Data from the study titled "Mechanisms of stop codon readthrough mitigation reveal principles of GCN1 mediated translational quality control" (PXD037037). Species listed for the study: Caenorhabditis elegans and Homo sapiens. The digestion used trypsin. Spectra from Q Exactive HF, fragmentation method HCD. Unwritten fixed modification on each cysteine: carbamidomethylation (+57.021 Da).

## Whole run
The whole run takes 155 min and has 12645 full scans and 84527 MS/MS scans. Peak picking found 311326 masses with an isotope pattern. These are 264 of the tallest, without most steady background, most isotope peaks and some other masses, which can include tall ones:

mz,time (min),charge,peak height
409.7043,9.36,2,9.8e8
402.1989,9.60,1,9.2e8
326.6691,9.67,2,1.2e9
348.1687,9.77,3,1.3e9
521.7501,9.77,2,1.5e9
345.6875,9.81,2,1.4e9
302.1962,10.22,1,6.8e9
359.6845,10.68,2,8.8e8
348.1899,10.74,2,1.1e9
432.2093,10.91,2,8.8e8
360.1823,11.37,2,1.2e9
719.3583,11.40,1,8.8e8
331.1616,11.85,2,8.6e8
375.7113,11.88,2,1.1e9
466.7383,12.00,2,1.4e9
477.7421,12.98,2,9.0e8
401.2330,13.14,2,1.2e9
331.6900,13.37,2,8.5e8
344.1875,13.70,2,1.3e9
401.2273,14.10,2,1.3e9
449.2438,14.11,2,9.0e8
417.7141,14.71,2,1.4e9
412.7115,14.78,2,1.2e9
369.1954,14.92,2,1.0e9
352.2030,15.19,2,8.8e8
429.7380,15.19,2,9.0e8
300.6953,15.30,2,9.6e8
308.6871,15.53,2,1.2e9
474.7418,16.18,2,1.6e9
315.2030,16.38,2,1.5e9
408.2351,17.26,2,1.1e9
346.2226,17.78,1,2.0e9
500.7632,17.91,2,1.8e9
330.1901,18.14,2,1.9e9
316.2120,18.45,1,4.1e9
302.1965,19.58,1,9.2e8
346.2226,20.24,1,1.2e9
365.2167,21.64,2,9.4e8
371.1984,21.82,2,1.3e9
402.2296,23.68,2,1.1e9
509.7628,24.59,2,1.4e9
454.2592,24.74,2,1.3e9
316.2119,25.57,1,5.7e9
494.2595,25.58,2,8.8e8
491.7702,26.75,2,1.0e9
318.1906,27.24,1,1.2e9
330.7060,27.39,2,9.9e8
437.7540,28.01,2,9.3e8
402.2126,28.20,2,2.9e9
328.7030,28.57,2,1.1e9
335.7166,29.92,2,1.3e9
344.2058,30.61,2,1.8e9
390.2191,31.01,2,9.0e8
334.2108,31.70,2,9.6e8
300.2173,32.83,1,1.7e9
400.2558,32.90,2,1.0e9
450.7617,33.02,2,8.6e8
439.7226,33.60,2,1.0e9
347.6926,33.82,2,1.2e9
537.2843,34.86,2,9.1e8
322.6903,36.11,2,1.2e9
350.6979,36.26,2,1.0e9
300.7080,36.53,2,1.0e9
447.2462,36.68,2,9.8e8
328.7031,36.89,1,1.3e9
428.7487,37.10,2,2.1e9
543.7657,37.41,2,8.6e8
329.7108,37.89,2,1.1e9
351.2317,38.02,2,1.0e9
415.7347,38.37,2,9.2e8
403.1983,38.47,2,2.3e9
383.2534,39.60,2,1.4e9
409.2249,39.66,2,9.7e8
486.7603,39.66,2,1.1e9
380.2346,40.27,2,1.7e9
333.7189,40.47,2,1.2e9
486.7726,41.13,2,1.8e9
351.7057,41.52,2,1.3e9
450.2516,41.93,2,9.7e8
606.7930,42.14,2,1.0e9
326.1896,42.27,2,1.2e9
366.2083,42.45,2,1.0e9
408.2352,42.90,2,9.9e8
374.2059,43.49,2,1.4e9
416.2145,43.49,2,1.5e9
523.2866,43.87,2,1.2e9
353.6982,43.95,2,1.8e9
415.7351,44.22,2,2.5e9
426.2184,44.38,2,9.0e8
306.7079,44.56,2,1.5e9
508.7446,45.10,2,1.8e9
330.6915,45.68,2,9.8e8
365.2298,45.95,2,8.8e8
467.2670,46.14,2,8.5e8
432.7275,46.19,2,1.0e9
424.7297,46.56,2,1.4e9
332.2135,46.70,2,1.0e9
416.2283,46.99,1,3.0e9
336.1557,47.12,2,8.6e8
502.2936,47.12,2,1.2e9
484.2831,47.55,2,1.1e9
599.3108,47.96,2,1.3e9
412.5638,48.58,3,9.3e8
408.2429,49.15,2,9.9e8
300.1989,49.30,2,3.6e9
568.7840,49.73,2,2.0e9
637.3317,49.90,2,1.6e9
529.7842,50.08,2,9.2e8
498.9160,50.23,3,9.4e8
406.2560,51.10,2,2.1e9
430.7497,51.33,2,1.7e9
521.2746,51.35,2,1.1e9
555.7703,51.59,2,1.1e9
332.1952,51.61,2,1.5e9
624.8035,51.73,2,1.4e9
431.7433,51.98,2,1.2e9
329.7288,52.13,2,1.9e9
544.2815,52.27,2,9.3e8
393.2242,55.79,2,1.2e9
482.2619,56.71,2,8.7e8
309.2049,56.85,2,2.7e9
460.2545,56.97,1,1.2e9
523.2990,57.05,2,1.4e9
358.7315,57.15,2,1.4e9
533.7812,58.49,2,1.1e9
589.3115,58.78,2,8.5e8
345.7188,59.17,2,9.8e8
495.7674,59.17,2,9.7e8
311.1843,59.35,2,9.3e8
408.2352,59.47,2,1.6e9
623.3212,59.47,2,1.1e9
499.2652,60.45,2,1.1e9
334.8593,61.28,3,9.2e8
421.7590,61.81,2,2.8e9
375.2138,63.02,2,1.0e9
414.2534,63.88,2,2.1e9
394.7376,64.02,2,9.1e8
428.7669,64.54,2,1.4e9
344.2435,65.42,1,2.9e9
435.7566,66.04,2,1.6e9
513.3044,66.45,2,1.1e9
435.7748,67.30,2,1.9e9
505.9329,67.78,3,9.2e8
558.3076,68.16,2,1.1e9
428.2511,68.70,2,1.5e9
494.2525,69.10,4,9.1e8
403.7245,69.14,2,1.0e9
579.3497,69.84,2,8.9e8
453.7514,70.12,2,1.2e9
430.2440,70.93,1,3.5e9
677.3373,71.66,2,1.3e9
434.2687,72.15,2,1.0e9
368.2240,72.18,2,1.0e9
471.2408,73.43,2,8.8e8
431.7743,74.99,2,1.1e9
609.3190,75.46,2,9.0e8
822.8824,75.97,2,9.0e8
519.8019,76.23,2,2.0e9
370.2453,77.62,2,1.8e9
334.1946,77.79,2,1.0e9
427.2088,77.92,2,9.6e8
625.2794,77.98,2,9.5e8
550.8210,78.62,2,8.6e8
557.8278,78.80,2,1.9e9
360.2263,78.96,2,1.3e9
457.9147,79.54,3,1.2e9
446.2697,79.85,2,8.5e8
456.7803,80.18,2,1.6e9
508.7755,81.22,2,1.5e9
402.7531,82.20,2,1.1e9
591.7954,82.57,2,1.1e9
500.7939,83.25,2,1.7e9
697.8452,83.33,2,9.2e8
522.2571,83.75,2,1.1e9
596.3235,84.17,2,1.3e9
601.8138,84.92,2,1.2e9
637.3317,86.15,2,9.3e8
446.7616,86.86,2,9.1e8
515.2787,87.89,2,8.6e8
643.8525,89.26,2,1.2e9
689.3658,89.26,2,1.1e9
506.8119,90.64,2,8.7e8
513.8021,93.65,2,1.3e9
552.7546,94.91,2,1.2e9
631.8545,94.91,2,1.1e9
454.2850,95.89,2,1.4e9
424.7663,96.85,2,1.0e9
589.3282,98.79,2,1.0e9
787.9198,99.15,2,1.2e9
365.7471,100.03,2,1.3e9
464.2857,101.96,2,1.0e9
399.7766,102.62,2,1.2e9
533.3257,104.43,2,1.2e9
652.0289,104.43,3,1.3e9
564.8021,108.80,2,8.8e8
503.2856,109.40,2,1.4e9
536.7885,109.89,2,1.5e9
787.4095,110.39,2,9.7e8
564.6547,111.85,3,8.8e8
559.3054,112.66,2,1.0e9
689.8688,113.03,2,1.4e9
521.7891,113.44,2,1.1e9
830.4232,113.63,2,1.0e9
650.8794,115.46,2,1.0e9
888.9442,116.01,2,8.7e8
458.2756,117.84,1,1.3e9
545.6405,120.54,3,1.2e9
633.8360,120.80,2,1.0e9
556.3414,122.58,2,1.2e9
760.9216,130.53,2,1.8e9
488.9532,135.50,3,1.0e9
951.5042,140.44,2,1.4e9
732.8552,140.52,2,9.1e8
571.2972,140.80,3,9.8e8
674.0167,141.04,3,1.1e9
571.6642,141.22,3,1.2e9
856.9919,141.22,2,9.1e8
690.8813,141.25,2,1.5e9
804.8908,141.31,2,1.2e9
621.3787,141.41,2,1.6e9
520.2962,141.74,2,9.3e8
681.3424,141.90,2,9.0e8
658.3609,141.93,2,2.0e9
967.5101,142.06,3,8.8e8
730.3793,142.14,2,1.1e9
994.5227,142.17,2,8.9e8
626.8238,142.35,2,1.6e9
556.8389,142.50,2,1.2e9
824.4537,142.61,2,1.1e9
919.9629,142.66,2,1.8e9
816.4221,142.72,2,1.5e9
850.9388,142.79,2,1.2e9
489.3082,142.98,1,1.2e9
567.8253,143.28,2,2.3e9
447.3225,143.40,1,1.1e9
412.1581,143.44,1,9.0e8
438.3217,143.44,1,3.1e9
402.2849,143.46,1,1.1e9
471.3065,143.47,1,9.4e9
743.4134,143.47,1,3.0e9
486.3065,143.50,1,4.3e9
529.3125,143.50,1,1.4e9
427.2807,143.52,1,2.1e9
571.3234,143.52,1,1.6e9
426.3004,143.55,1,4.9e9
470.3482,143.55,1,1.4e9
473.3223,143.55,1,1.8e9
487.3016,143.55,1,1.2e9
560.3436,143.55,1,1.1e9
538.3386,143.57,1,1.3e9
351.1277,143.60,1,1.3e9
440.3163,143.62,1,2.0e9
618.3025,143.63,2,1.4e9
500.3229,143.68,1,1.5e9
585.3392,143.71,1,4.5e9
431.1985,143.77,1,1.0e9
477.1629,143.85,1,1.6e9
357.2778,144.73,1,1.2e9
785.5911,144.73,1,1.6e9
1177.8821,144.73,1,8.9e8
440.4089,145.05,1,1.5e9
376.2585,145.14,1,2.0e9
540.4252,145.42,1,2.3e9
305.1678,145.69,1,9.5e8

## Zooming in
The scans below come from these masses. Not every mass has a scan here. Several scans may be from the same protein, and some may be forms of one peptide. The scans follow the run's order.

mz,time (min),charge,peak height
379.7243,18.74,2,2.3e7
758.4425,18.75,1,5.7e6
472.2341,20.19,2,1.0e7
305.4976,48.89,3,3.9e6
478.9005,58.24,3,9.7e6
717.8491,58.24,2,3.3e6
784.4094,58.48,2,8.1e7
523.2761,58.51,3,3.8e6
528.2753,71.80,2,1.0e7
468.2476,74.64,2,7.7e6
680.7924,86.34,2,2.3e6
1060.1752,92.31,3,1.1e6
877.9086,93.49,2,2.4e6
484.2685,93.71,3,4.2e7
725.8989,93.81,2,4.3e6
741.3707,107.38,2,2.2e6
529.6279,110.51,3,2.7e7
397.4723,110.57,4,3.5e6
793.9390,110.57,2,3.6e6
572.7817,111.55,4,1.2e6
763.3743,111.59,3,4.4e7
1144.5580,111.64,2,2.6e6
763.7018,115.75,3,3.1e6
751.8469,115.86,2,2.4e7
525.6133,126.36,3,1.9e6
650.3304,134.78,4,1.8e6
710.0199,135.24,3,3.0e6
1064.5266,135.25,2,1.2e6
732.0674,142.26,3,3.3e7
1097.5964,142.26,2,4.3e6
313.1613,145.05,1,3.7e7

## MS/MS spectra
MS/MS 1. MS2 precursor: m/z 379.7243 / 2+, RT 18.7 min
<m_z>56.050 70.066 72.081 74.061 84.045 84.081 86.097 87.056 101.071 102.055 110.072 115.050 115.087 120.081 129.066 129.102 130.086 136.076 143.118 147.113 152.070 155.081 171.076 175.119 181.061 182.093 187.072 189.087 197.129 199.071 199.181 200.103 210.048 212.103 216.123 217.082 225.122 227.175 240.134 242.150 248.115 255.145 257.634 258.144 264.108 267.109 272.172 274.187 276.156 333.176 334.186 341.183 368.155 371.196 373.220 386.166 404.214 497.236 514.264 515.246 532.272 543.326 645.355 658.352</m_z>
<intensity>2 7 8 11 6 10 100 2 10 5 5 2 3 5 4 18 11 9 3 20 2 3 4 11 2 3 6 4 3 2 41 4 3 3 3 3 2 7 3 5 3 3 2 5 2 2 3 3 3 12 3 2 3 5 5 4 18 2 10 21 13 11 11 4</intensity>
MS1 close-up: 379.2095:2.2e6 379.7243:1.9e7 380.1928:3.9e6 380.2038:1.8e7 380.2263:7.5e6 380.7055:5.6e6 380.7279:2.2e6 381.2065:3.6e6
Assignments: {"y1 +K": 147.113, "y2 +E": 276.156, "y3 +G": 333.176, "y4 +A": 404.214, "y5 +Q": 532.272, "y6 +L": 645.355, "b2 +LL": 227.175, "y1-H2O": 129.102, "y1-NH3": 130.086, "y2-H2O": 258.144, "y5-H2O": 514.264, "y5-NH3": 515.246, "y5-H2O++": 257.634, "a2": 199.181, "internal AG": 129.066, "internal GE": 187.072, "internal QA": 200.103, "internal LQ": 242.150, "internal QAGE": 386.166, "immonium E-H2O": 84.045, "immonium K-NH3": 84.081, "immonium L/I": 86.097, "immonium Q": 101.071, "immonium E": 102.055}
Assignment: LLQAGEK 99%
From: Annexin (nex-2, Q27512)

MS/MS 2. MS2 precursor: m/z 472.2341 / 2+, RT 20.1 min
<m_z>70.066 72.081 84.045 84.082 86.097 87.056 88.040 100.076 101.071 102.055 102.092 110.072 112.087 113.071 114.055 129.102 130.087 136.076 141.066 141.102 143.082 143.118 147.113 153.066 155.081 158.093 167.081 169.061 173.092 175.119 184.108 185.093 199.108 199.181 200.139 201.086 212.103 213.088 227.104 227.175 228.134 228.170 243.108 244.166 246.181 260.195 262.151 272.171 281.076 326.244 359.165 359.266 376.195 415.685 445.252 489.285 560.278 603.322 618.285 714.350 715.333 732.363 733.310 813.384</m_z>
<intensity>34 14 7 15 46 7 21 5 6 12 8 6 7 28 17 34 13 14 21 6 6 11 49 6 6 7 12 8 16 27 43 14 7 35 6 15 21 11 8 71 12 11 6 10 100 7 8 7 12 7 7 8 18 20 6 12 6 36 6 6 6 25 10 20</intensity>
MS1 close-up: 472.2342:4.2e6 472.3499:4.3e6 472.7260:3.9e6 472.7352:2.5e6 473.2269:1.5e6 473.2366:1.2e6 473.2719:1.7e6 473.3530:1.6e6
Assignments: none
Assignment: no confident match

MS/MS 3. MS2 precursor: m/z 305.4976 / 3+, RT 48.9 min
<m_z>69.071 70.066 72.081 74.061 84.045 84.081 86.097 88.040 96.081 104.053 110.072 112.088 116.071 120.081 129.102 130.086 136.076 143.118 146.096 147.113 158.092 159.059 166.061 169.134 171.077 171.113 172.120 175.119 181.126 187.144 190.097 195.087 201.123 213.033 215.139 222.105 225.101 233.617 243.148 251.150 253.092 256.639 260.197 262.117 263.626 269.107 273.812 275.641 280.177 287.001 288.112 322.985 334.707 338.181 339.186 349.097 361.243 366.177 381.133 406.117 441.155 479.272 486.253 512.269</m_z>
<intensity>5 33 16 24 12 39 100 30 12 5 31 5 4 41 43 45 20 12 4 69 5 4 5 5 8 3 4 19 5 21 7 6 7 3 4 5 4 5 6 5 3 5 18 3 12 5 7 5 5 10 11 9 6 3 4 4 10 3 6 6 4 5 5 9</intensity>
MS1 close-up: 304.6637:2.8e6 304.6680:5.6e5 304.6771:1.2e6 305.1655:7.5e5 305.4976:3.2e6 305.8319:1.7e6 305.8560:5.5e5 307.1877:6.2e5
Assignments: {"y1 +K": 147.113, "y1++": 74.061, "y2 +I": 260.197, "y3 +T": 361.243, "y3++": 181.126, "y6++ +HGL": 334.707, "b4": 441.155, "y1-H2O": 129.102, "y1-NH3": 130.086, "y3-H2O++": 172.120, "a1": 88.040, "internal GL-CO": 143.118, "internal GL": 171.113, "internal LT-CO": 187.144, "internal HG": 195.087, "internal LT": 215.139, "internal MH": 269.107, "immonium K-NH3": 84.081, "immonium L/I": 86.097, "immonium M": 104.053, "immonium H": 110.072}
Assignment: DMHGLTIK 98%
From: BolA-like protein 3 (CELE_Y105E8A.11, Q9NEY7)

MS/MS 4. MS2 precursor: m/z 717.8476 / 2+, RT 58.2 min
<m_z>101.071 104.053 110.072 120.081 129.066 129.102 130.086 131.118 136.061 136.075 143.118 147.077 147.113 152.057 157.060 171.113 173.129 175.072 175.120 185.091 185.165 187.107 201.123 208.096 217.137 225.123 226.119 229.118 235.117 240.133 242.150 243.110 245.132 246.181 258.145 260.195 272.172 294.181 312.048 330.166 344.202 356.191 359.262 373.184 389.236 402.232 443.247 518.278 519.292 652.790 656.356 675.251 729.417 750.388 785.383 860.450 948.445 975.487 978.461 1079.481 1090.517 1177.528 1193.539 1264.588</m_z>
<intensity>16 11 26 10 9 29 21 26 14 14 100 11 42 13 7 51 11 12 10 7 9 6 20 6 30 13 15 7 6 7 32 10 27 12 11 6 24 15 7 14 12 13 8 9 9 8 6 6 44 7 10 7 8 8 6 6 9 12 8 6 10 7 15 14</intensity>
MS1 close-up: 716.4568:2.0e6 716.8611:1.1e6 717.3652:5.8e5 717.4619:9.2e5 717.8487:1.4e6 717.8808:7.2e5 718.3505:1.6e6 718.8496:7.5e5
Assignments: {"y1 +K": 147.113, "y2 +V": 246.181, "y3 +L": 359.262, "y6 +NQQ": 729.417, "y7 +M": 860.450, "y8 +D": 975.487, "y9 +D": 1090.517, "y11 +SS": 1264.588, "b2 +AV": 171.113, "b3 +S": 258.145, "y1-H2O": 129.102, "y1-NH3": 130.086, "b3-H2O": 240.133, "a2": 143.118, "immonium Q": 101.071, "immonium M": 104.053}
Assignment: AVSSDDMNQQLVK 99%
From: LIM domain-containing protein unc-95 (unc-95, Q9NEZ5)

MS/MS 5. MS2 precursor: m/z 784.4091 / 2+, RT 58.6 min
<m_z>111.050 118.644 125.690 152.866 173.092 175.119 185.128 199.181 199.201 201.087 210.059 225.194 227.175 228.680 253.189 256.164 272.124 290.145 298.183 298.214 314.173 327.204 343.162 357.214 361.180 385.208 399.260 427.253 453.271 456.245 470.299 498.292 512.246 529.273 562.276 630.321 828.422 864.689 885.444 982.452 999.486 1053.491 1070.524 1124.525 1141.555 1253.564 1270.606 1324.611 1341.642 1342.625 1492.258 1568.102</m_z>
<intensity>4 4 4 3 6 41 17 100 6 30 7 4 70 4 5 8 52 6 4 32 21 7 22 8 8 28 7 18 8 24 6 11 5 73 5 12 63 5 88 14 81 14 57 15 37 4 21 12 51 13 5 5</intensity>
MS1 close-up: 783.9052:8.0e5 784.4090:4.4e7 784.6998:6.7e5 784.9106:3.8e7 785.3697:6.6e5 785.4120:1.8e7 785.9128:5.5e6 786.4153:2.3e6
Assignments: {"y1 +R": 175.119, "y2 +D": 290.145, "y3 +A": 361.180, "y5 +PA": 529.273, "y6 +T": 630.321, "y8 +PT": 828.422, "y9 +G": 885.444, "y10 +N": 999.486, "y11 +A": 1070.524, "y12 +A": 1141.555, "y13 +E": 1270.606, "y14 +A": 1341.642, "b2 +II": 227.175, "b3 +A": 298.214, "b4 +E": 427.253, "b5 +A": 498.292, "y5-NH3": 512.246, "y10-NH3": 982.452, "y11-NH3": 1053.491, "y12-NH3": 1124.525, "y12-H2O++": 562.276, "y14-NH3": 1324.611, "a2": 199.181, "a4": 399.260, "a5": 470.299, "internal AE-CO": 173.092, "internal IA": 185.128, "internal AE": 201.087, "internal AEA": 272.124, "internal IAE": 314.173, "internal AEAA": 343.162, "internal IAEA": 385.208}
Assignment: IIAEAANGPTTPAADR 99%
From: Glutamate dehydrogenase (gdh-1, Q23621)

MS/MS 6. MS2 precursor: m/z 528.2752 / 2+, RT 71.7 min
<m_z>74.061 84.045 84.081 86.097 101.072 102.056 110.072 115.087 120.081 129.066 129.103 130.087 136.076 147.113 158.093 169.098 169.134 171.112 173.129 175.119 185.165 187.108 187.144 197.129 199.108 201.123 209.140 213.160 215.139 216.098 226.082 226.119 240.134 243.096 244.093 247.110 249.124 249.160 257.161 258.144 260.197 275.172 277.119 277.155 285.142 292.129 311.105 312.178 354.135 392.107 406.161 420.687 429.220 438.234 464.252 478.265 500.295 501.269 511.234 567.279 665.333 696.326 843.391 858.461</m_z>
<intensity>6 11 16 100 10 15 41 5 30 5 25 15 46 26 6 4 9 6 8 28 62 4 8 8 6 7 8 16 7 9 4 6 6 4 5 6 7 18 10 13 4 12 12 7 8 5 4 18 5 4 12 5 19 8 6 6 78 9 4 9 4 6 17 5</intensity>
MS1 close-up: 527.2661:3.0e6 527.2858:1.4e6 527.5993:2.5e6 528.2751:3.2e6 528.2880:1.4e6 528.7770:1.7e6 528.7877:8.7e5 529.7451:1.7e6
Assignments: {"y1 +K": 147.113, "y2 +Q": 275.172, "y3 +Y": 438.234, "y4 +E": 567.279, "y5 +E": 696.326, "y6 +F": 843.391, "b2 +LV": 213.160, "y1-H2O": 129.103, "y1-NH3": 130.087, "y2-H2O": 257.161, "y2-NH3": 258.144, "a2": 185.165, "internal FE-CO": 249.124, "internal FE": 277.119, "internal YQ": 292.129, "internal FEE": 406.161, "immonium E-H2O": 84.045, "immonium K-NH3": 84.081, "immonium L/I": 86.097, "immonium Q": 101.072, "immonium E": 102.056, "immonium F": 120.081, "immonium Y": 136.076}
Assignment: LVFEEYQK 99%
From: Annexin (nex-2, Q27512)

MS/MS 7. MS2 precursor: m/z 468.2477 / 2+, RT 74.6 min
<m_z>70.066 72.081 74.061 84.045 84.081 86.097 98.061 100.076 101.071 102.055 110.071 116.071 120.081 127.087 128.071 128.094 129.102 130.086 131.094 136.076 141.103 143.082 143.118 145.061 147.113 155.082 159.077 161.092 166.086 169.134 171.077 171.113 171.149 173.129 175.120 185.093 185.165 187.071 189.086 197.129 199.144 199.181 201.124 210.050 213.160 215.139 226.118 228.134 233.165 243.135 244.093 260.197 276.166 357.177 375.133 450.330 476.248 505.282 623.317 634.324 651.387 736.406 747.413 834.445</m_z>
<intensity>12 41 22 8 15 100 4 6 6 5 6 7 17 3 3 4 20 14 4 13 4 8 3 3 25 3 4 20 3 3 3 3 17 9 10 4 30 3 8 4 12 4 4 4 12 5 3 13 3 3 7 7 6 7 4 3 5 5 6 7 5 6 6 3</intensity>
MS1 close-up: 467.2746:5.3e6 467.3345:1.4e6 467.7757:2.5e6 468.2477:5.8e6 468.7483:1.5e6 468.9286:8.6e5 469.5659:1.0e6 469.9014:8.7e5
Assignments: {"y1 +K": 147.113, "y2 +I": 260.197, "y4 +NM": 505.282, "y5 +E": 634.324, "y6 +L": 747.413, "y7 +S": 834.445, "b2 +TS": 189.086, "y1-H2O": 129.102, "y1-NH3": 130.086, "b2-H2O": 171.077, "a1": 74.061, "a2": 161.092, "internal LEN": 357.177, "internal ENM": 375.133, "immonium E-H2O": 84.045, "immonium K-NH3": 84.081, "immonium L/I": 86.097, "immonium E": 102.055}
Assignment: TSLENMIK 99%
From: Annexin (nex-2, Q27512)

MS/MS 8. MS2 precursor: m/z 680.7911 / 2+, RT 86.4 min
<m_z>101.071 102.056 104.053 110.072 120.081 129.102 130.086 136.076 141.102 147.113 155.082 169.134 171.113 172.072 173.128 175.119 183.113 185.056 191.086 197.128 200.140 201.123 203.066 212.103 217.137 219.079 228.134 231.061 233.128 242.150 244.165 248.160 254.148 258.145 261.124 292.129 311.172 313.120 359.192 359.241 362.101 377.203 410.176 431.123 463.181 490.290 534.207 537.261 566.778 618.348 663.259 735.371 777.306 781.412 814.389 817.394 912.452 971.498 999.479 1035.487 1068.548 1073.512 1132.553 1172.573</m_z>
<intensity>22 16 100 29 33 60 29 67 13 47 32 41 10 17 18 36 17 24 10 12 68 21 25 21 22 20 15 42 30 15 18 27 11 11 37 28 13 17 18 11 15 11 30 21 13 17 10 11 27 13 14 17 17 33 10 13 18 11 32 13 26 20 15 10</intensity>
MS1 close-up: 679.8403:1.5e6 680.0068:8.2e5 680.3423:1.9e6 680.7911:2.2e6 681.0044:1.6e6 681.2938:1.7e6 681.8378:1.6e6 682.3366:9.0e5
Assignments: {"y1 +K": 147.113, "y2 +T": 248.160, "y3 +E": 377.203, "y4 +L": 490.290, "y5 +Q": 618.348, "y6 +Y": 781.412, "y7 +M": 912.452, "y8 +S": 999.479, "b2 +DD": 231.061, "b3 +M": 362.101, "y1-H2O": 129.102, "y1-NH3": 130.086, "y3-H2O": 359.192, "b4-H2O": 431.123, "a2": 203.066, "immonium Q": 101.071, "immonium E": 102.056, "immonium M": 104.053, "immonium Y": 136.076}
Assignment: DDMSMYQLETK 99%
From: 28S ribosomal protein S18a, mitochondrial (mrps-18a, Q95PY4)

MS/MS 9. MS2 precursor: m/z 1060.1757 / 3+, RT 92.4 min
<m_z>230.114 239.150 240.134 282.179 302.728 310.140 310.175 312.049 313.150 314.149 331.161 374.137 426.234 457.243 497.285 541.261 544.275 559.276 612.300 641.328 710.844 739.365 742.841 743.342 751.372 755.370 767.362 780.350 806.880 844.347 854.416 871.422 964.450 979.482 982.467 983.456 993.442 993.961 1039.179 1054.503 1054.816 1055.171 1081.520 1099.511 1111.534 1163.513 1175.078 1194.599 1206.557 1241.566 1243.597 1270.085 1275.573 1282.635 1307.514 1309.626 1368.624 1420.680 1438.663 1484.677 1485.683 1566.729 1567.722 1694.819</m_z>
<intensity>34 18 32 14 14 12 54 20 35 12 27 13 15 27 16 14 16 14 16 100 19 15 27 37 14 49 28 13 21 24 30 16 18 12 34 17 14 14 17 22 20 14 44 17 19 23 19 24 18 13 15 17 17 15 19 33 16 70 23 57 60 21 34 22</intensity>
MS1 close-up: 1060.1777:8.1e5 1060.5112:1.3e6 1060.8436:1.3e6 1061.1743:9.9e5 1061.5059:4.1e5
Assignments: {"y2 +YK": 310.175, "y3 +F": 457.243, "y4 +S": 544.275, "y5 +P": 641.328, "y6 +N": 755.370, "y9 +EQV": 1111.534, "y12 +PM[+15.9949]E": 1484.677, "y12++": 742.841, "y13++ +K": 806.880, "y20++": 1206.557, "b3 +SAA": 230.114, "b4 +T": 331.161, "b6 +LD": 559.276, "b8 +AH": 767.362, "b9 +S": 854.416, "b10 +Q": 982.467, "b11 +V": 1081.520, "b11++": 541.261, "b12 +L": 1194.599, "b13 +D": 1309.626, "b14 +E": 1438.663, "b15 +Q": 1566.729, "b16 +K": 1694.819, "b4-H2O": 313.150, "b5-H2O": 426.234, "b7-H2O": 612.300, "b10-H2O": 964.450, "b14-H2O": 1420.680, "b14-H2O++": 710.844, "a8": 739.365, "parent-NH3+++": 1054.503, "internal PM[+15.9949]E": 374.137, "y12++ iso1": 743.342, "y12 iso1": 1485.683, "b15 iso1": 1567.722}
Assignment: SAATLDAHSQVLDEQKPM[+15.9949]EEQVNPSFYK 85%; else SAATLDAHSQVLDEQKP[+15.9949]MEEQVNPSFYK 15%
From: Glutamate dehydrogenase (gdh-1, Q23621)

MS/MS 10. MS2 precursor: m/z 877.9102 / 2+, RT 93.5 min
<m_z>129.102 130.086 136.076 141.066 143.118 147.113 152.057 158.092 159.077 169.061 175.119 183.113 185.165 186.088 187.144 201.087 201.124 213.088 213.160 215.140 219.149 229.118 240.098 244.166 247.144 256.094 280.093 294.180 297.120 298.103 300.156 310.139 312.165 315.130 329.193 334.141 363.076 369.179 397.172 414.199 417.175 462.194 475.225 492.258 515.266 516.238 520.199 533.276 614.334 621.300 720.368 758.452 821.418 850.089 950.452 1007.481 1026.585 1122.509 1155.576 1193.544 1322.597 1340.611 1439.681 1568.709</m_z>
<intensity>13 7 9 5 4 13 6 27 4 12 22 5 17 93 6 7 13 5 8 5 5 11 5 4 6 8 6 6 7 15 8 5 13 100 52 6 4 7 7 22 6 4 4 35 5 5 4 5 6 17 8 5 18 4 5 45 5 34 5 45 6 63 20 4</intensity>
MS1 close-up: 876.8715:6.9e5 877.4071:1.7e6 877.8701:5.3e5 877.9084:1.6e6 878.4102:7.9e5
Assignments: none
Assignment: no confident match

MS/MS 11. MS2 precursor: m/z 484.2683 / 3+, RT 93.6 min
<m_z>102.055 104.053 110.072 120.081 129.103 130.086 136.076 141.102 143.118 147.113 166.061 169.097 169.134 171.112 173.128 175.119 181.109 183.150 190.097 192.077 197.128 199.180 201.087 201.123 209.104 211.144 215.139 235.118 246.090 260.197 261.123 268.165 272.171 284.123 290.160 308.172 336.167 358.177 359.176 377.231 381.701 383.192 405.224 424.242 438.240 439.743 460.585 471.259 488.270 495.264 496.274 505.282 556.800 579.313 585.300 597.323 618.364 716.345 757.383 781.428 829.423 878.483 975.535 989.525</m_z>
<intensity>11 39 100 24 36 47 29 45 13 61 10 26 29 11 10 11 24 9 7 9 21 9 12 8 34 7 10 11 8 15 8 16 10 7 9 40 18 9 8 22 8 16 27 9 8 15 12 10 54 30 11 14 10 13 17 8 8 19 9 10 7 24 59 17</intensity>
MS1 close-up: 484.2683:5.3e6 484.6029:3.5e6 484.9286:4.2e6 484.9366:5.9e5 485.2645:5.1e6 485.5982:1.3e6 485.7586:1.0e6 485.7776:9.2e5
Assignments: {"y1 +K": 147.113, "y2 +I": 260.197, "y4 +NM": 505.282, "y5 +I": 618.364, "y6 +Y": 781.428, "y7 +P": 878.483, "y7++": 439.743, "y8 +P": 975.535, "y8++": 488.270, "y9++ +H": 556.800, "y12+++ +PVA": 460.585, "b2 +AP": 169.097, "b3 +V": 268.165, "y1-H2O": 129.103, "y1-NH3": 130.086, "a2": 141.102, "internal VA-CO": 143.118, "internal PV-CO": 169.134, "internal VA": 171.112, "internal AH-CO": 181.109, "internal PV": 197.128, "internal AH": 209.104, "internal HP": 235.118, "internal NM": 246.090, "internal PY": 261.123, "internal VAH": 308.172, "internal PPY": 358.177, "internal INM": 359.176, "internal PVAH": 405.224, "internal PPYI": 471.259, "internal PPYIN": 585.300, "internal PPYINM": 716.345, "immonium M": 104.053, "immonium H": 110.072, "immonium Y": 136.076}
Assignment: APVAHPPYINMIK 99%
From: Histone 24 (his-24, P10771)

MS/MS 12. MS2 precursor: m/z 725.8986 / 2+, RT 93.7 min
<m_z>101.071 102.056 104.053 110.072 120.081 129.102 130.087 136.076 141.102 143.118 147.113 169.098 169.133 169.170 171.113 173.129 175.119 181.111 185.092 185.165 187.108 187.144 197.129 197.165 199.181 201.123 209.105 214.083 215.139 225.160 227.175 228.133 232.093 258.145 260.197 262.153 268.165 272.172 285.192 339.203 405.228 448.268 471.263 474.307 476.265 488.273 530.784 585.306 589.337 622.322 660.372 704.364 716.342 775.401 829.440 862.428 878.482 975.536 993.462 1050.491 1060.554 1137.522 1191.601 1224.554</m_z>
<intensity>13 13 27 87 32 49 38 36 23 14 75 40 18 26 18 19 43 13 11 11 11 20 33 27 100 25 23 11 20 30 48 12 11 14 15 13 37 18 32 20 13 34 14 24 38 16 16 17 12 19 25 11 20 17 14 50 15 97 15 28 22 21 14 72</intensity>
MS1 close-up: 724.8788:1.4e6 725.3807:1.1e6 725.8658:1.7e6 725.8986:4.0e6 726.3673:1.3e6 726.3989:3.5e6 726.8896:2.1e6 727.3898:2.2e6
The same neutral mass as scan 11, in a different charge state and at about the same time. The peaks in common include scan 11's b2, b3, y1, y2, y7, y8 and y8++.
Assignments: {"y1 +K": 147.113, "y2 +I": 260.197, "y7": 878.482, "y8 +P": 975.536, "y8++": 488.273, "b2 +AP": 169.098, "b3 +V": 268.165, "b4 +A": 339.203, "b5 +H": 476.265, "b10": 1060.554, "b10++": 530.784, "b11 +M": 1191.601, "y1-H2O": 129.102, "y1-NH3": 130.087, "a2": 141.102, "a5": 448.268, "internal PVAH": 405.228, "internal PPYI": 471.263, "internal PPYIN": 585.306, "internal PPYINM": 716.342, "immonium M": 104.053, "immonium H": 110.072, "immonium Y": 136.076}
Assignment: APVAHPPYINMIK 99%
From: Histone 24 (his-24, P10771)

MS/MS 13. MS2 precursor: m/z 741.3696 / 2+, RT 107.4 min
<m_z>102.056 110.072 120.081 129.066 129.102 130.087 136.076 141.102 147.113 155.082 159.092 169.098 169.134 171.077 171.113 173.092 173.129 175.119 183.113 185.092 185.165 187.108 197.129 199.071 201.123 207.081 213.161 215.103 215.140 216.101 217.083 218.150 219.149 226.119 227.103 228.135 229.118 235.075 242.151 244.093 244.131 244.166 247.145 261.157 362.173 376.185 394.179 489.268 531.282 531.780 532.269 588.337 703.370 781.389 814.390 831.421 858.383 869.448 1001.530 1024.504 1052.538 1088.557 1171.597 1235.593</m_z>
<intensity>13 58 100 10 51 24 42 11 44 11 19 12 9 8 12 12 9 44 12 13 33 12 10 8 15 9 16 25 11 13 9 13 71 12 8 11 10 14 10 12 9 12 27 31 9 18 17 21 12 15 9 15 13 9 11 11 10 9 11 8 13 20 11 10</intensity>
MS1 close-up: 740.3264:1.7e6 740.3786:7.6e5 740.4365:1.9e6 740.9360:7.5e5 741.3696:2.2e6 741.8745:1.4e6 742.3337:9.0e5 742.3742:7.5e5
Assignments: {"y1 +K": 147.113, "y2 +N": 261.157, "y3 +D": 376.185, "y4 +L": 489.268, "y5 +V": 588.337, "y6 +D": 703.370, "y7 +Q": 831.421, "y9 +GI": 1001.530, "y10 +S": 1088.557, "y11 +M[+15.9949]": 1235.593, "b2 +FV": 247.145, "b3 +M[+15.9949]": 394.179, "y1-H2O": 129.102, "y1-NH3": 130.087, "y2-NH3": 244.131, "y7-NH3": 814.390, "y11-CH4SO": 1171.597, "a2": 219.149, "immonium F": 120.081}
Assignment: FVM[+15.9949]SGIQDVLDNK 99%
From: Annexin (nex-2, Q27512)

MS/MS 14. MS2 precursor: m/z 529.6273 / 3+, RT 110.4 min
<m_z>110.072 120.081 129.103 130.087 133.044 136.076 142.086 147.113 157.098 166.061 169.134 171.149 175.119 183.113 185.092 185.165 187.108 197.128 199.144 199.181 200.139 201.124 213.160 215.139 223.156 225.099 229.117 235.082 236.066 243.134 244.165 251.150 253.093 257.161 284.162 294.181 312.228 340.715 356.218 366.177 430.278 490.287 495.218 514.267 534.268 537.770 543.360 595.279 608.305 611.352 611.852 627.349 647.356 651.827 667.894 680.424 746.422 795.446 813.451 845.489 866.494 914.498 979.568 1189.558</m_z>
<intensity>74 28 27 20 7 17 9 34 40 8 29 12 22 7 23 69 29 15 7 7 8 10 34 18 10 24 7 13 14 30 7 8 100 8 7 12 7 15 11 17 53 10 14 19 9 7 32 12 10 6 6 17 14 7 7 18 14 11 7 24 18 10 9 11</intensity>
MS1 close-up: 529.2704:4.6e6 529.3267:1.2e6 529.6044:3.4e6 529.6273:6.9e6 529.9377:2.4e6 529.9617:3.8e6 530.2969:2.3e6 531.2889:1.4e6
Assignments: {"y1 +R": 175.119, "y4 +GVV": 430.278, "y5 +L": 543.360, "y6 +H": 680.424, "y6++": 340.715, "y7 +D": 795.446, "y9 +LA": 979.568, "y9++": 490.287, "y11++ +EL": 611.352, "y12++ +I": 667.894, "b2 +DH": 253.093, "b3 +I": 366.177, "b4 +E": 495.218, "b5 +L": 608.305, "y2-NH3": 257.161, "b2-H2O": 235.082, "a2": 225.099, "internal IEL": 356.218, "immonium H": 110.072, "y11++ iso1": 611.852}
Assignment: DHIELLADHLGVVR 99%
From: PUA domain-containing protein (C11D2.7, Q8MXH7)

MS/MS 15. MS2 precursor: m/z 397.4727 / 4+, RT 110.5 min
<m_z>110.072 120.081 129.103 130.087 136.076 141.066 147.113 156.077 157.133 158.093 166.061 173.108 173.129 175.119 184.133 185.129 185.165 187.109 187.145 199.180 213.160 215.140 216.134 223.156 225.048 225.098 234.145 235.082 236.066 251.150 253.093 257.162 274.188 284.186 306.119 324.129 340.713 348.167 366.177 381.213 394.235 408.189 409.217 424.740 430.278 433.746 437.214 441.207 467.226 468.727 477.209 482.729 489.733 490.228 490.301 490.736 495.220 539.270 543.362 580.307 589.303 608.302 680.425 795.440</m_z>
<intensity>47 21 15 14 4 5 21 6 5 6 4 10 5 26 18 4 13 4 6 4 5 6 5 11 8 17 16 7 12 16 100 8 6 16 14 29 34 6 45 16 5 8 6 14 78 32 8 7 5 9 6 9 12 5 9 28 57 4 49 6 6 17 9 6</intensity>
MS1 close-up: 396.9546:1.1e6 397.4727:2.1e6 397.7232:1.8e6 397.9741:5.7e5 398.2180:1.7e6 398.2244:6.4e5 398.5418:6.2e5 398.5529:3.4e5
Same neutral mass as scan 14, at another charge and at about the same time. Shared peaks include scan 14's b4, b5, y1, y4, y5, y6, y6++ and y7.
Assignments: {"y1 +R": 175.119, "y2 +V": 274.188, "y4 +GV": 430.278, "y5 +L": 543.362, "y6 +H": 680.425, "y6++": 340.713, "y7 +D": 795.440, "y8++ +A": 433.746, "b2 +DH": 253.093, "b3 +I": 366.177, "b4 +E": 495.220, "b5 +L": 608.302, "y1-NH3": 158.093, "y2-NH3": 257.162, "y8-H2O++": 424.740, "b2-H2O": 235.082, "b3-H2O": 348.167, "b4-H2O": 477.209, "a2": 225.098, "a4": 467.226, "a5": 580.307, "internal LA-CO": 157.133, "internal LA": 185.129, "internal HI-CO": 223.156, "internal HI": 251.150, "internal ADH": 324.129, "internal LADH": 437.214, "immonium H": 110.072}
Assignment: DHIELLADHLGVVR 99%
From: PUA domain-containing protein (C11D2.7, Q8MXH7)

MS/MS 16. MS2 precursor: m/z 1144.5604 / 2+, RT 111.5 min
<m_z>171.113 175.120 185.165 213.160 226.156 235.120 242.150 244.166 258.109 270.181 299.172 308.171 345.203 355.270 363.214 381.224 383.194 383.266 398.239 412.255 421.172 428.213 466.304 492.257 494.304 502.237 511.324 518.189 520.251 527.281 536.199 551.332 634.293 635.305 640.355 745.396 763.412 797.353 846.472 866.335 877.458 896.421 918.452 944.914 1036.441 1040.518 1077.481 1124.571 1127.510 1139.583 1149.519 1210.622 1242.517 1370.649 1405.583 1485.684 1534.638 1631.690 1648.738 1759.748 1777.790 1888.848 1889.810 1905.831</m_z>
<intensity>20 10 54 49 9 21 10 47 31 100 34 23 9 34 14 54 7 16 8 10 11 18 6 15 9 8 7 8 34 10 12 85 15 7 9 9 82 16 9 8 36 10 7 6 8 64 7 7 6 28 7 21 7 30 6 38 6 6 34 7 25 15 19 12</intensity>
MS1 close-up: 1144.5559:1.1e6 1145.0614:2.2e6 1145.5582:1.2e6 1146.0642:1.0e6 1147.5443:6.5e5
Assignments: {"y2 +PK": 244.166, "y3 +H": 381.224, "y4 +I": 494.304, "y5 +G": 551.332, "y7 +PD": 763.412, "y8 +N": 877.458, "y9 +Y": 1040.518, "y10 +V": 1139.583, "y11 +A": 1210.622, "y12 +C": 1370.649, "y13 +D": 1485.684, "y14 +Y": 1648.738, "y15 +E": 1777.790, "y16 +Q": 1905.831, "b2 +VI": 213.160, "b3 +G": 270.181, "b4 +I": 383.266, "b5 +Q": 511.324, "b8 +EYD": 918.452, "b10 +CA": 1149.519, "y2-H2O": 226.156, "y3-H2O": 363.214, "y7-H2O": 745.396, "y16-NH3++": 944.914, "a2": 185.165, "a4": 355.270, "internal IG": 171.113, "internal HP": 235.120, "internal IQ": 242.150, "internal QE": 258.109, "internal GIQ": 299.172, "internal GIH": 308.171, "internal PDGI": 383.194, "internal IGIQ": 412.255, "internal QEY": 421.172, "internal GIQE": 428.213, "internal PDGIH": 520.251, "internal QEYD": 536.199}
Assignment: VIGIQEYDCAVYNPDGIHPK 99%
From: Glutamate dehydrogenase (gdh-1, Q23621)

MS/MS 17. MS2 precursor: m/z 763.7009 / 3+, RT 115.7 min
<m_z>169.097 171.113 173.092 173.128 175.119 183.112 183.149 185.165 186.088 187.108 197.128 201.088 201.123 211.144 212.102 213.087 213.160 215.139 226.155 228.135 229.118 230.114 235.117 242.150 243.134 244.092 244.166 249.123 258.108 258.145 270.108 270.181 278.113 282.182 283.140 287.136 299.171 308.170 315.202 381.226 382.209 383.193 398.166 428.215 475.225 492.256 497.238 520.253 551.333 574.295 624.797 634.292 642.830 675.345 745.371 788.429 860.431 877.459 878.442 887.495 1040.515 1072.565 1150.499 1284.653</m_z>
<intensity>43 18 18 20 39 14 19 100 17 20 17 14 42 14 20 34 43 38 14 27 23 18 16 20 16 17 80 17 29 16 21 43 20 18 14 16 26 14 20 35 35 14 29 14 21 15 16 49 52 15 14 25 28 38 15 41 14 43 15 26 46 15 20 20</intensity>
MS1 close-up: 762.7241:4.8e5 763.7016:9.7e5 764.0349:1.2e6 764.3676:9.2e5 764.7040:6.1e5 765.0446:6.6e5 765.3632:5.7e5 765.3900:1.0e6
Compared with scan 16, the neutral mass is about 0.97 Da heavier. Recurring here: that scan's b2, b3, y2, y3, y5, y8 and y9. Shifted by that mass: that scan's b10 to 1150.499.
Assignments: {"y2 +PK": 244.166, "y3 +H": 381.226, "y5 +GI": 551.333, "y7++ +PD": 382.209, "y8 +N": 877.459, "y9 +Y": 1040.515, "b2 +VI": 213.160, "b3 +G": 270.181, "b10": 1150.499, "y2-H2O": 226.155, "y8-NH3": 860.431, "a2": 185.165, "internal PDG": 270.108, "internal GIH": 308.170, "internal PDGI": 383.193, "internal PDGIH": 520.253}
Assignment: VIGIQ[+0.9840]EYDCAVYNPDGIHPK 75%; else something else 25%
From: Glutamate dehydrogenase (gdh-1, Q23621), if the peptide is right

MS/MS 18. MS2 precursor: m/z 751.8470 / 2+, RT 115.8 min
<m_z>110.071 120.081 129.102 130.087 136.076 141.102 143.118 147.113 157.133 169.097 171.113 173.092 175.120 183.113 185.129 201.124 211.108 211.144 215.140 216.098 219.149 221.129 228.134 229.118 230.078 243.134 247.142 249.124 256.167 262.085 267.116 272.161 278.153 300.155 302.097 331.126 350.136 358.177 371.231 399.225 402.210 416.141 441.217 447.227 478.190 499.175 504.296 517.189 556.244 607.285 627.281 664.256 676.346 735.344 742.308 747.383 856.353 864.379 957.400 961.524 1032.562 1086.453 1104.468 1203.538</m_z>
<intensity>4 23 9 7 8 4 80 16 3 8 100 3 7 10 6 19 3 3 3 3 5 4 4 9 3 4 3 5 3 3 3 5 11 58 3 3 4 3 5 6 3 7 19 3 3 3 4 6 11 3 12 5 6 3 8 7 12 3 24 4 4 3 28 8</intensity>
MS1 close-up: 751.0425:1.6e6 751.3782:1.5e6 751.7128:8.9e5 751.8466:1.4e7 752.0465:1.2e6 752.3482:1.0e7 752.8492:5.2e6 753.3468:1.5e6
Assignments: {"y1 +K": 147.113, "y2 +M": 278.153, "y3 +Y": 441.217, "y4 +D": 556.244, "y5 +A": 627.281, "y6 +D": 742.308, "y7 +N": 856.353, "y8 +T": 957.400, "y9 +F": 1104.468, "y10 +V": 1203.538, "b2 +GL": 171.113, "b3 +E": 300.155, "b4 +V": 399.225, "y1-H2O": 129.102, "y1-NH3": 130.087, "y9-H2O": 1086.453, "a2": 143.118, "a3": 272.161, "a4": 371.231, "internal EV-CO": 201.124, "internal EV-H2O": 211.108, "internal LE-CO": 215.140, "internal TN": 216.098, "internal VF-CO": 219.149, "internal FT-CO": 221.129, "internal EV": 229.118, "internal ND": 230.078, "internal LE": 243.134, "internal VF": 247.142, "internal FT": 249.124, "internal DAD": 302.097, "internal TND": 331.126, "internal ADY": 350.136, "internal NDAD": 416.141, "internal FTND": 478.190, "immonium F": 120.081, "immonium Y": 136.076}
Assignment: GLEVFTNDADYMK 99%
From: Glutamate dehydrogenase (gdh-1, Q23621)

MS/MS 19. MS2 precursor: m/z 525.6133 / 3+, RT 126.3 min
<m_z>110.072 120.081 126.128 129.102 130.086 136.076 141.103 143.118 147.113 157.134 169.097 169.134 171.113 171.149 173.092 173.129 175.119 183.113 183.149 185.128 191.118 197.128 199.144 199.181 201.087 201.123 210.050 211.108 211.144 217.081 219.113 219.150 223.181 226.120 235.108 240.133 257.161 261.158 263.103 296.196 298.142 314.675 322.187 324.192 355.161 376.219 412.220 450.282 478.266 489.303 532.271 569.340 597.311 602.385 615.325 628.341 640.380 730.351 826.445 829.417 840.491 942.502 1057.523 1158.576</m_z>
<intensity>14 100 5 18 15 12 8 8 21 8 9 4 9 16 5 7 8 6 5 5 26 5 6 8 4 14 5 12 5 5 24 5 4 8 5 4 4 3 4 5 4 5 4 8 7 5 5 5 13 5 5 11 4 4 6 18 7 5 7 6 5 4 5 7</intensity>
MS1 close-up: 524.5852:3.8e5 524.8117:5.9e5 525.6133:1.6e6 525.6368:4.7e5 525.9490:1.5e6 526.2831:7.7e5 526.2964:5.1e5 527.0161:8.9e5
Assignments: {"y1 +K": 147.113, "y4 +PSF": 478.266, "y5 +H": 615.325, "y6 +D": 730.351, "y7 +V": 829.417, "y8 +L": 942.502, "y9 +D": 1057.523, "y10 +T": 1158.576, "b2 +FA": 219.113, "y1-H2O": 129.102, "y1-NH3": 130.086, "y5-H2O": 597.311, "a2": 191.118, "internal AV-CO": 143.118, "internal AV": 171.113, "internal VV-CO": 171.149, "internal VT-CO": 173.129, "internal VT-H2O": 183.113, "internal VV": 199.144, "internal VT": 201.123, "internal TD": 217.081, "internal SF": 235.108, "immonium H": 110.072, "immonium F": 120.081}
Assignment: FAVVTDLVDHPSFK 99%
From: Transcription factor lin-26 (lin-26, Q27355)

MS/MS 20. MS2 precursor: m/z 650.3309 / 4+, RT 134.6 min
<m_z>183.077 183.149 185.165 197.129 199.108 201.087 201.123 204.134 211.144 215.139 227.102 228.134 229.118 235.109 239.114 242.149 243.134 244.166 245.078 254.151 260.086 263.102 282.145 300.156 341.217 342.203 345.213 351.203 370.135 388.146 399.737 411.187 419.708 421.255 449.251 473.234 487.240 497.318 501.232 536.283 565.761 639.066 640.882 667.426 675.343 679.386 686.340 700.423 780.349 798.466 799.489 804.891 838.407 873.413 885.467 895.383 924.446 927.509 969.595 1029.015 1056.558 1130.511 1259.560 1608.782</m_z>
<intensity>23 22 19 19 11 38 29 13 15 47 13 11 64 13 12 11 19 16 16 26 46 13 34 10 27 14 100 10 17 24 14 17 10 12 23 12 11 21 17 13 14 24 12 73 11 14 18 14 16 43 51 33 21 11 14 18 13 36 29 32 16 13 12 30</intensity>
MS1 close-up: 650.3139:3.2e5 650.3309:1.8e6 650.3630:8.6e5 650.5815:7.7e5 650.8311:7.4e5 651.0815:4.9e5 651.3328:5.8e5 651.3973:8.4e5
Assignments: {"y2 +PK": 244.166, "y3 +P": 341.217, "y4 +R": 497.318, "y6 +GI": 667.426, "y7 +M": 798.466, "y7++": 399.737, "y8 +E": 927.509, "y9 +E": 1056.558, "y13": 1608.782, "y13++": 804.891, "y14++ +H": 873.413, "y17++ +PLT": 1029.015, "y17+++": 686.340, "b2 +EA": 201.087, "b3 +V": 300.156, "b2-H2O": 183.077, "b3-H2O": 282.145, "b4-H2O": 411.187, "internal VEL": 342.203, "internal PLTH": 449.251, "internal PLTHPE": 675.343}
Assignment: EAVELPLTHPEYYEEMGIRPPK 99%
From: Probable 26S proteasome regulatory subunit 4 (rpt-2, O16368)

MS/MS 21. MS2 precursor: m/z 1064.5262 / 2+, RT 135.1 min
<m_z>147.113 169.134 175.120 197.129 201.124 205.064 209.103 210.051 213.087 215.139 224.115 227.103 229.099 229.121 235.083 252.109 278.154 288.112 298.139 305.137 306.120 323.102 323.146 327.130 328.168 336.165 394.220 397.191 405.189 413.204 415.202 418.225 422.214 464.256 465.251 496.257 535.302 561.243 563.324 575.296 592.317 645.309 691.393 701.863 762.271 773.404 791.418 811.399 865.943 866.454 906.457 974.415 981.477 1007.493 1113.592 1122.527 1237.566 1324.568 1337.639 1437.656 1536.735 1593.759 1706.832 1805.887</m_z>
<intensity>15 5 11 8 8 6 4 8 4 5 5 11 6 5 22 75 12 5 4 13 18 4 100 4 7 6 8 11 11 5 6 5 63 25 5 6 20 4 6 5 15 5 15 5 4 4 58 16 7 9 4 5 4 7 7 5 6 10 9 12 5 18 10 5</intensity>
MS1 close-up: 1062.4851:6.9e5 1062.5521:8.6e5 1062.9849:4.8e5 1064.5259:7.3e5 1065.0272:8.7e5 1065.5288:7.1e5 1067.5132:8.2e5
Assignments: {"y1 +K": 147.113, "y2 +M": 278.154, "y4 +SV": 464.256, "y5 +V": 563.324, "y7 +PM": 791.418, "y8 +D": 906.457, "y9 +T": 1007.493, "y10 +D": 1122.527, "y11 +D": 1237.566, "y12 +S": 1324.568, "y13 +L": 1437.656, "y14 +V": 1536.735, "y15 +G": 1593.759, "y16 +I": 1706.832, "y17 +V": 1805.887, "b2 +NH": 252.109, "b3 +A": 323.146, "b4 +V": 422.214, "b5 +I": 535.302, "b6 +G": 592.317, "b7 +V": 691.393, "b13": 1337.639, "y7-H2O": 773.404, "b2-NH3": 235.083, "b3-H2O": 305.137, "b3-NH3": 306.120, "b4-NH3": 405.189, "b6-NH3": 575.296, "a2": 224.115, "a4": 394.220, "internal LS": 201.124, "internal HA": 209.103, "internal DP": 213.087, "internal PM": 229.099, "internal PMV": 328.168, "internal PMVS": 415.202, "internal PMVSVM": 645.309}
Assignment: NHAVIGVLSDDTDPMVSVMK 99%
From: Probable 26S proteasome regulatory subunit 4 (rpt-2, O16368)

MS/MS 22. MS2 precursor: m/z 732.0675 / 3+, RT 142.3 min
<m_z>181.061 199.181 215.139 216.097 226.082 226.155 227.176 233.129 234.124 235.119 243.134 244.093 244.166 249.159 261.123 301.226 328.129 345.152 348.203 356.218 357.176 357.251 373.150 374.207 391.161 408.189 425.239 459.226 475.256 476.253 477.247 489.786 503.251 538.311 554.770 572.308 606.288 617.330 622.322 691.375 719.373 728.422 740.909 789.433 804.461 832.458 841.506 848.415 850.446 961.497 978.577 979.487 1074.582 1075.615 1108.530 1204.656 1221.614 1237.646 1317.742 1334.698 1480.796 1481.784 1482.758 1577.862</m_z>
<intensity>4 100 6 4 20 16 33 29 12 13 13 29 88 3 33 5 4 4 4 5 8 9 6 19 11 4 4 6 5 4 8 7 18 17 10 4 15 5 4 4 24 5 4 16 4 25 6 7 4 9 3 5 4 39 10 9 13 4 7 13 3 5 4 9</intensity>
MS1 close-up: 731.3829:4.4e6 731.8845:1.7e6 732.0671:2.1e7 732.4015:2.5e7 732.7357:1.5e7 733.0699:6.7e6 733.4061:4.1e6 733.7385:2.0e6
Assignments: {"y2 +PK": 244.166, "y3 +L": 357.251, "y6 +EEI": 728.422, "y7 +L": 841.506, "y8++ +H": 489.786, "y9 +P": 1075.615, "y9++": 538.311, "y10 +E": 1204.656, "y11 +L": 1317.742, "y12 +Y": 1480.796, "y12++": 740.909, "y13 +P": 1577.862, "y13++": 789.433, "b2 +LI": 227.176, "b3 +E": 356.218, "b5 +NF": 617.330, "y2-H2O": 226.155, "a2": 199.181, "internal IE-CO": 215.139, "internal EN-CO": 216.097, "internal EN-H2O": 226.082, "internal PY-CO": 233.129, "internal PH": 235.119, "internal IE": 243.134, "internal EN": 244.093, "internal PY": 261.123, "internal PHL": 348.203, "internal IEN": 357.176, "internal ENF-H2O": 373.150, "internal PYL": 374.207, "internal ENF": 391.161, "internal FPY": 408.189, "internal LEPH": 477.247, "internal PYLE": 503.251, "internal PHLEE": 606.288, "internal PHLEEI": 719.373}
Assignment: LIENFPYLEPHLEEILPK 99%
From: PUA domain-containing protein (C11D2.7, Q8MXH7)

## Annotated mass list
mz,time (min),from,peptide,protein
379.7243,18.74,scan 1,LLQAGEK,nex-2
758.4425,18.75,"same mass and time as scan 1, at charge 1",LLQAGEK,nex-2
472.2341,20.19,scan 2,unknown,-
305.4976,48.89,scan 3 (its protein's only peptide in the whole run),DMHGLTIK,BolA-like protein 3 (Q9NEY7) (rests on one peptide)
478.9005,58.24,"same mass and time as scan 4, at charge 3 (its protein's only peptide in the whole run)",AVSSDDMNQQLVK,unc-95 (rests on one peptide)
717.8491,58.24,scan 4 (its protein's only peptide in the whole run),AVSSDDMNQQLVK,unc-95 (rests on one peptide)
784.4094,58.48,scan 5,IIAEAANGPTTPAADR,gdh-1
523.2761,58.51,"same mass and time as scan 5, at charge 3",IIAEAANGPTTPAADR,gdh-1
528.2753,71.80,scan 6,LVFEEYQK,nex-2
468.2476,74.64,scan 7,TSLENMIK,nex-2
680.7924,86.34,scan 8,DDMSMYQLETK,mrps-18a
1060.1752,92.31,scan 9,SAATLDAHSQVLDEQKPM[+15.9949]EEQVNPSFYK (site uncertain),gdh-1
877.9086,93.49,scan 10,unknown,-
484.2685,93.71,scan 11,APVAHPPYINMIK,his-24
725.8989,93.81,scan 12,APVAHPPYINMIK,his-24
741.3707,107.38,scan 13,FVM[+15.9949]SGIQDVLDNK,nex-2
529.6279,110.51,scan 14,DHIELLADHLGVVR,C11D2.7
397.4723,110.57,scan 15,DHIELLADHLGVVR,C11D2.7
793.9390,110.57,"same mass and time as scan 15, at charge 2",DHIELLADHLGVVR,C11D2.7
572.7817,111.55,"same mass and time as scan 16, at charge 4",VIGIQEYDCAVYNPDGIHPK,gdh-1
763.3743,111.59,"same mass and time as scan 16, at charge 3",VIGIQEYDCAVYNPDGIHPK,gdh-1
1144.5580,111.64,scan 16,VIGIQEYDCAVYNPDGIHPK,gdh-1
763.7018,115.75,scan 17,VIGIQ[+0.9840]EYDCAVYNPDGIHPK (uncertain),"gdh-1, if the peptide is right"
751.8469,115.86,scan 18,GLEVFTNDADYMK,gdh-1
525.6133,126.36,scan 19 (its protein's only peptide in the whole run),FAVVTDLVDHPSFK,lin-26 (rests on one peptide)
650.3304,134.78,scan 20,EAVELPLTHPEYYEEMGIRPPK,rpt-2
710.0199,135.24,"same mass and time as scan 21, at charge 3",NHAVIGVLSDDTDPMVSVMK,rpt-2
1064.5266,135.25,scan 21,NHAVIGVLSDDTDPMVSVMK,rpt-2
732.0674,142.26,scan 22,LIENFPYLEPHLEEILPK,C11D2.7
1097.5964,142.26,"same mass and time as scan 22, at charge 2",LIENFPYLEPHLEEILPK,C11D2.7
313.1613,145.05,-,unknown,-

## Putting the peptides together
- Scans 1, 6, 7 and 13: 4 peptides of Annexin (nex-2, Q27512). These scans cover residues 6-18, 355-361, 384-391 and 470-477 of its 497 residues.
- Scans 5, 9, 16 and 18: 4 peptides of Glutamate dehydrogenase (gdh-1, Q23621). These scans cover residues 18-45, 257-269, 305-324 and 380-395 of its 536 residues. Scan 17 may belong here too.
- Scans 14, 15 and 22: 2 peptides of PUA domain-containing protein (C11D2.7, Q8MXH7). These scans cover residues 29-46 and 57-70 of its 185 residues.
- Scans 20 and 21: 2 peptides of Probable 26S proteasome regulatory subunit 4 (rpt-2, O16368). These scans cover residues 159-178 and 202-223 of its 443 residues.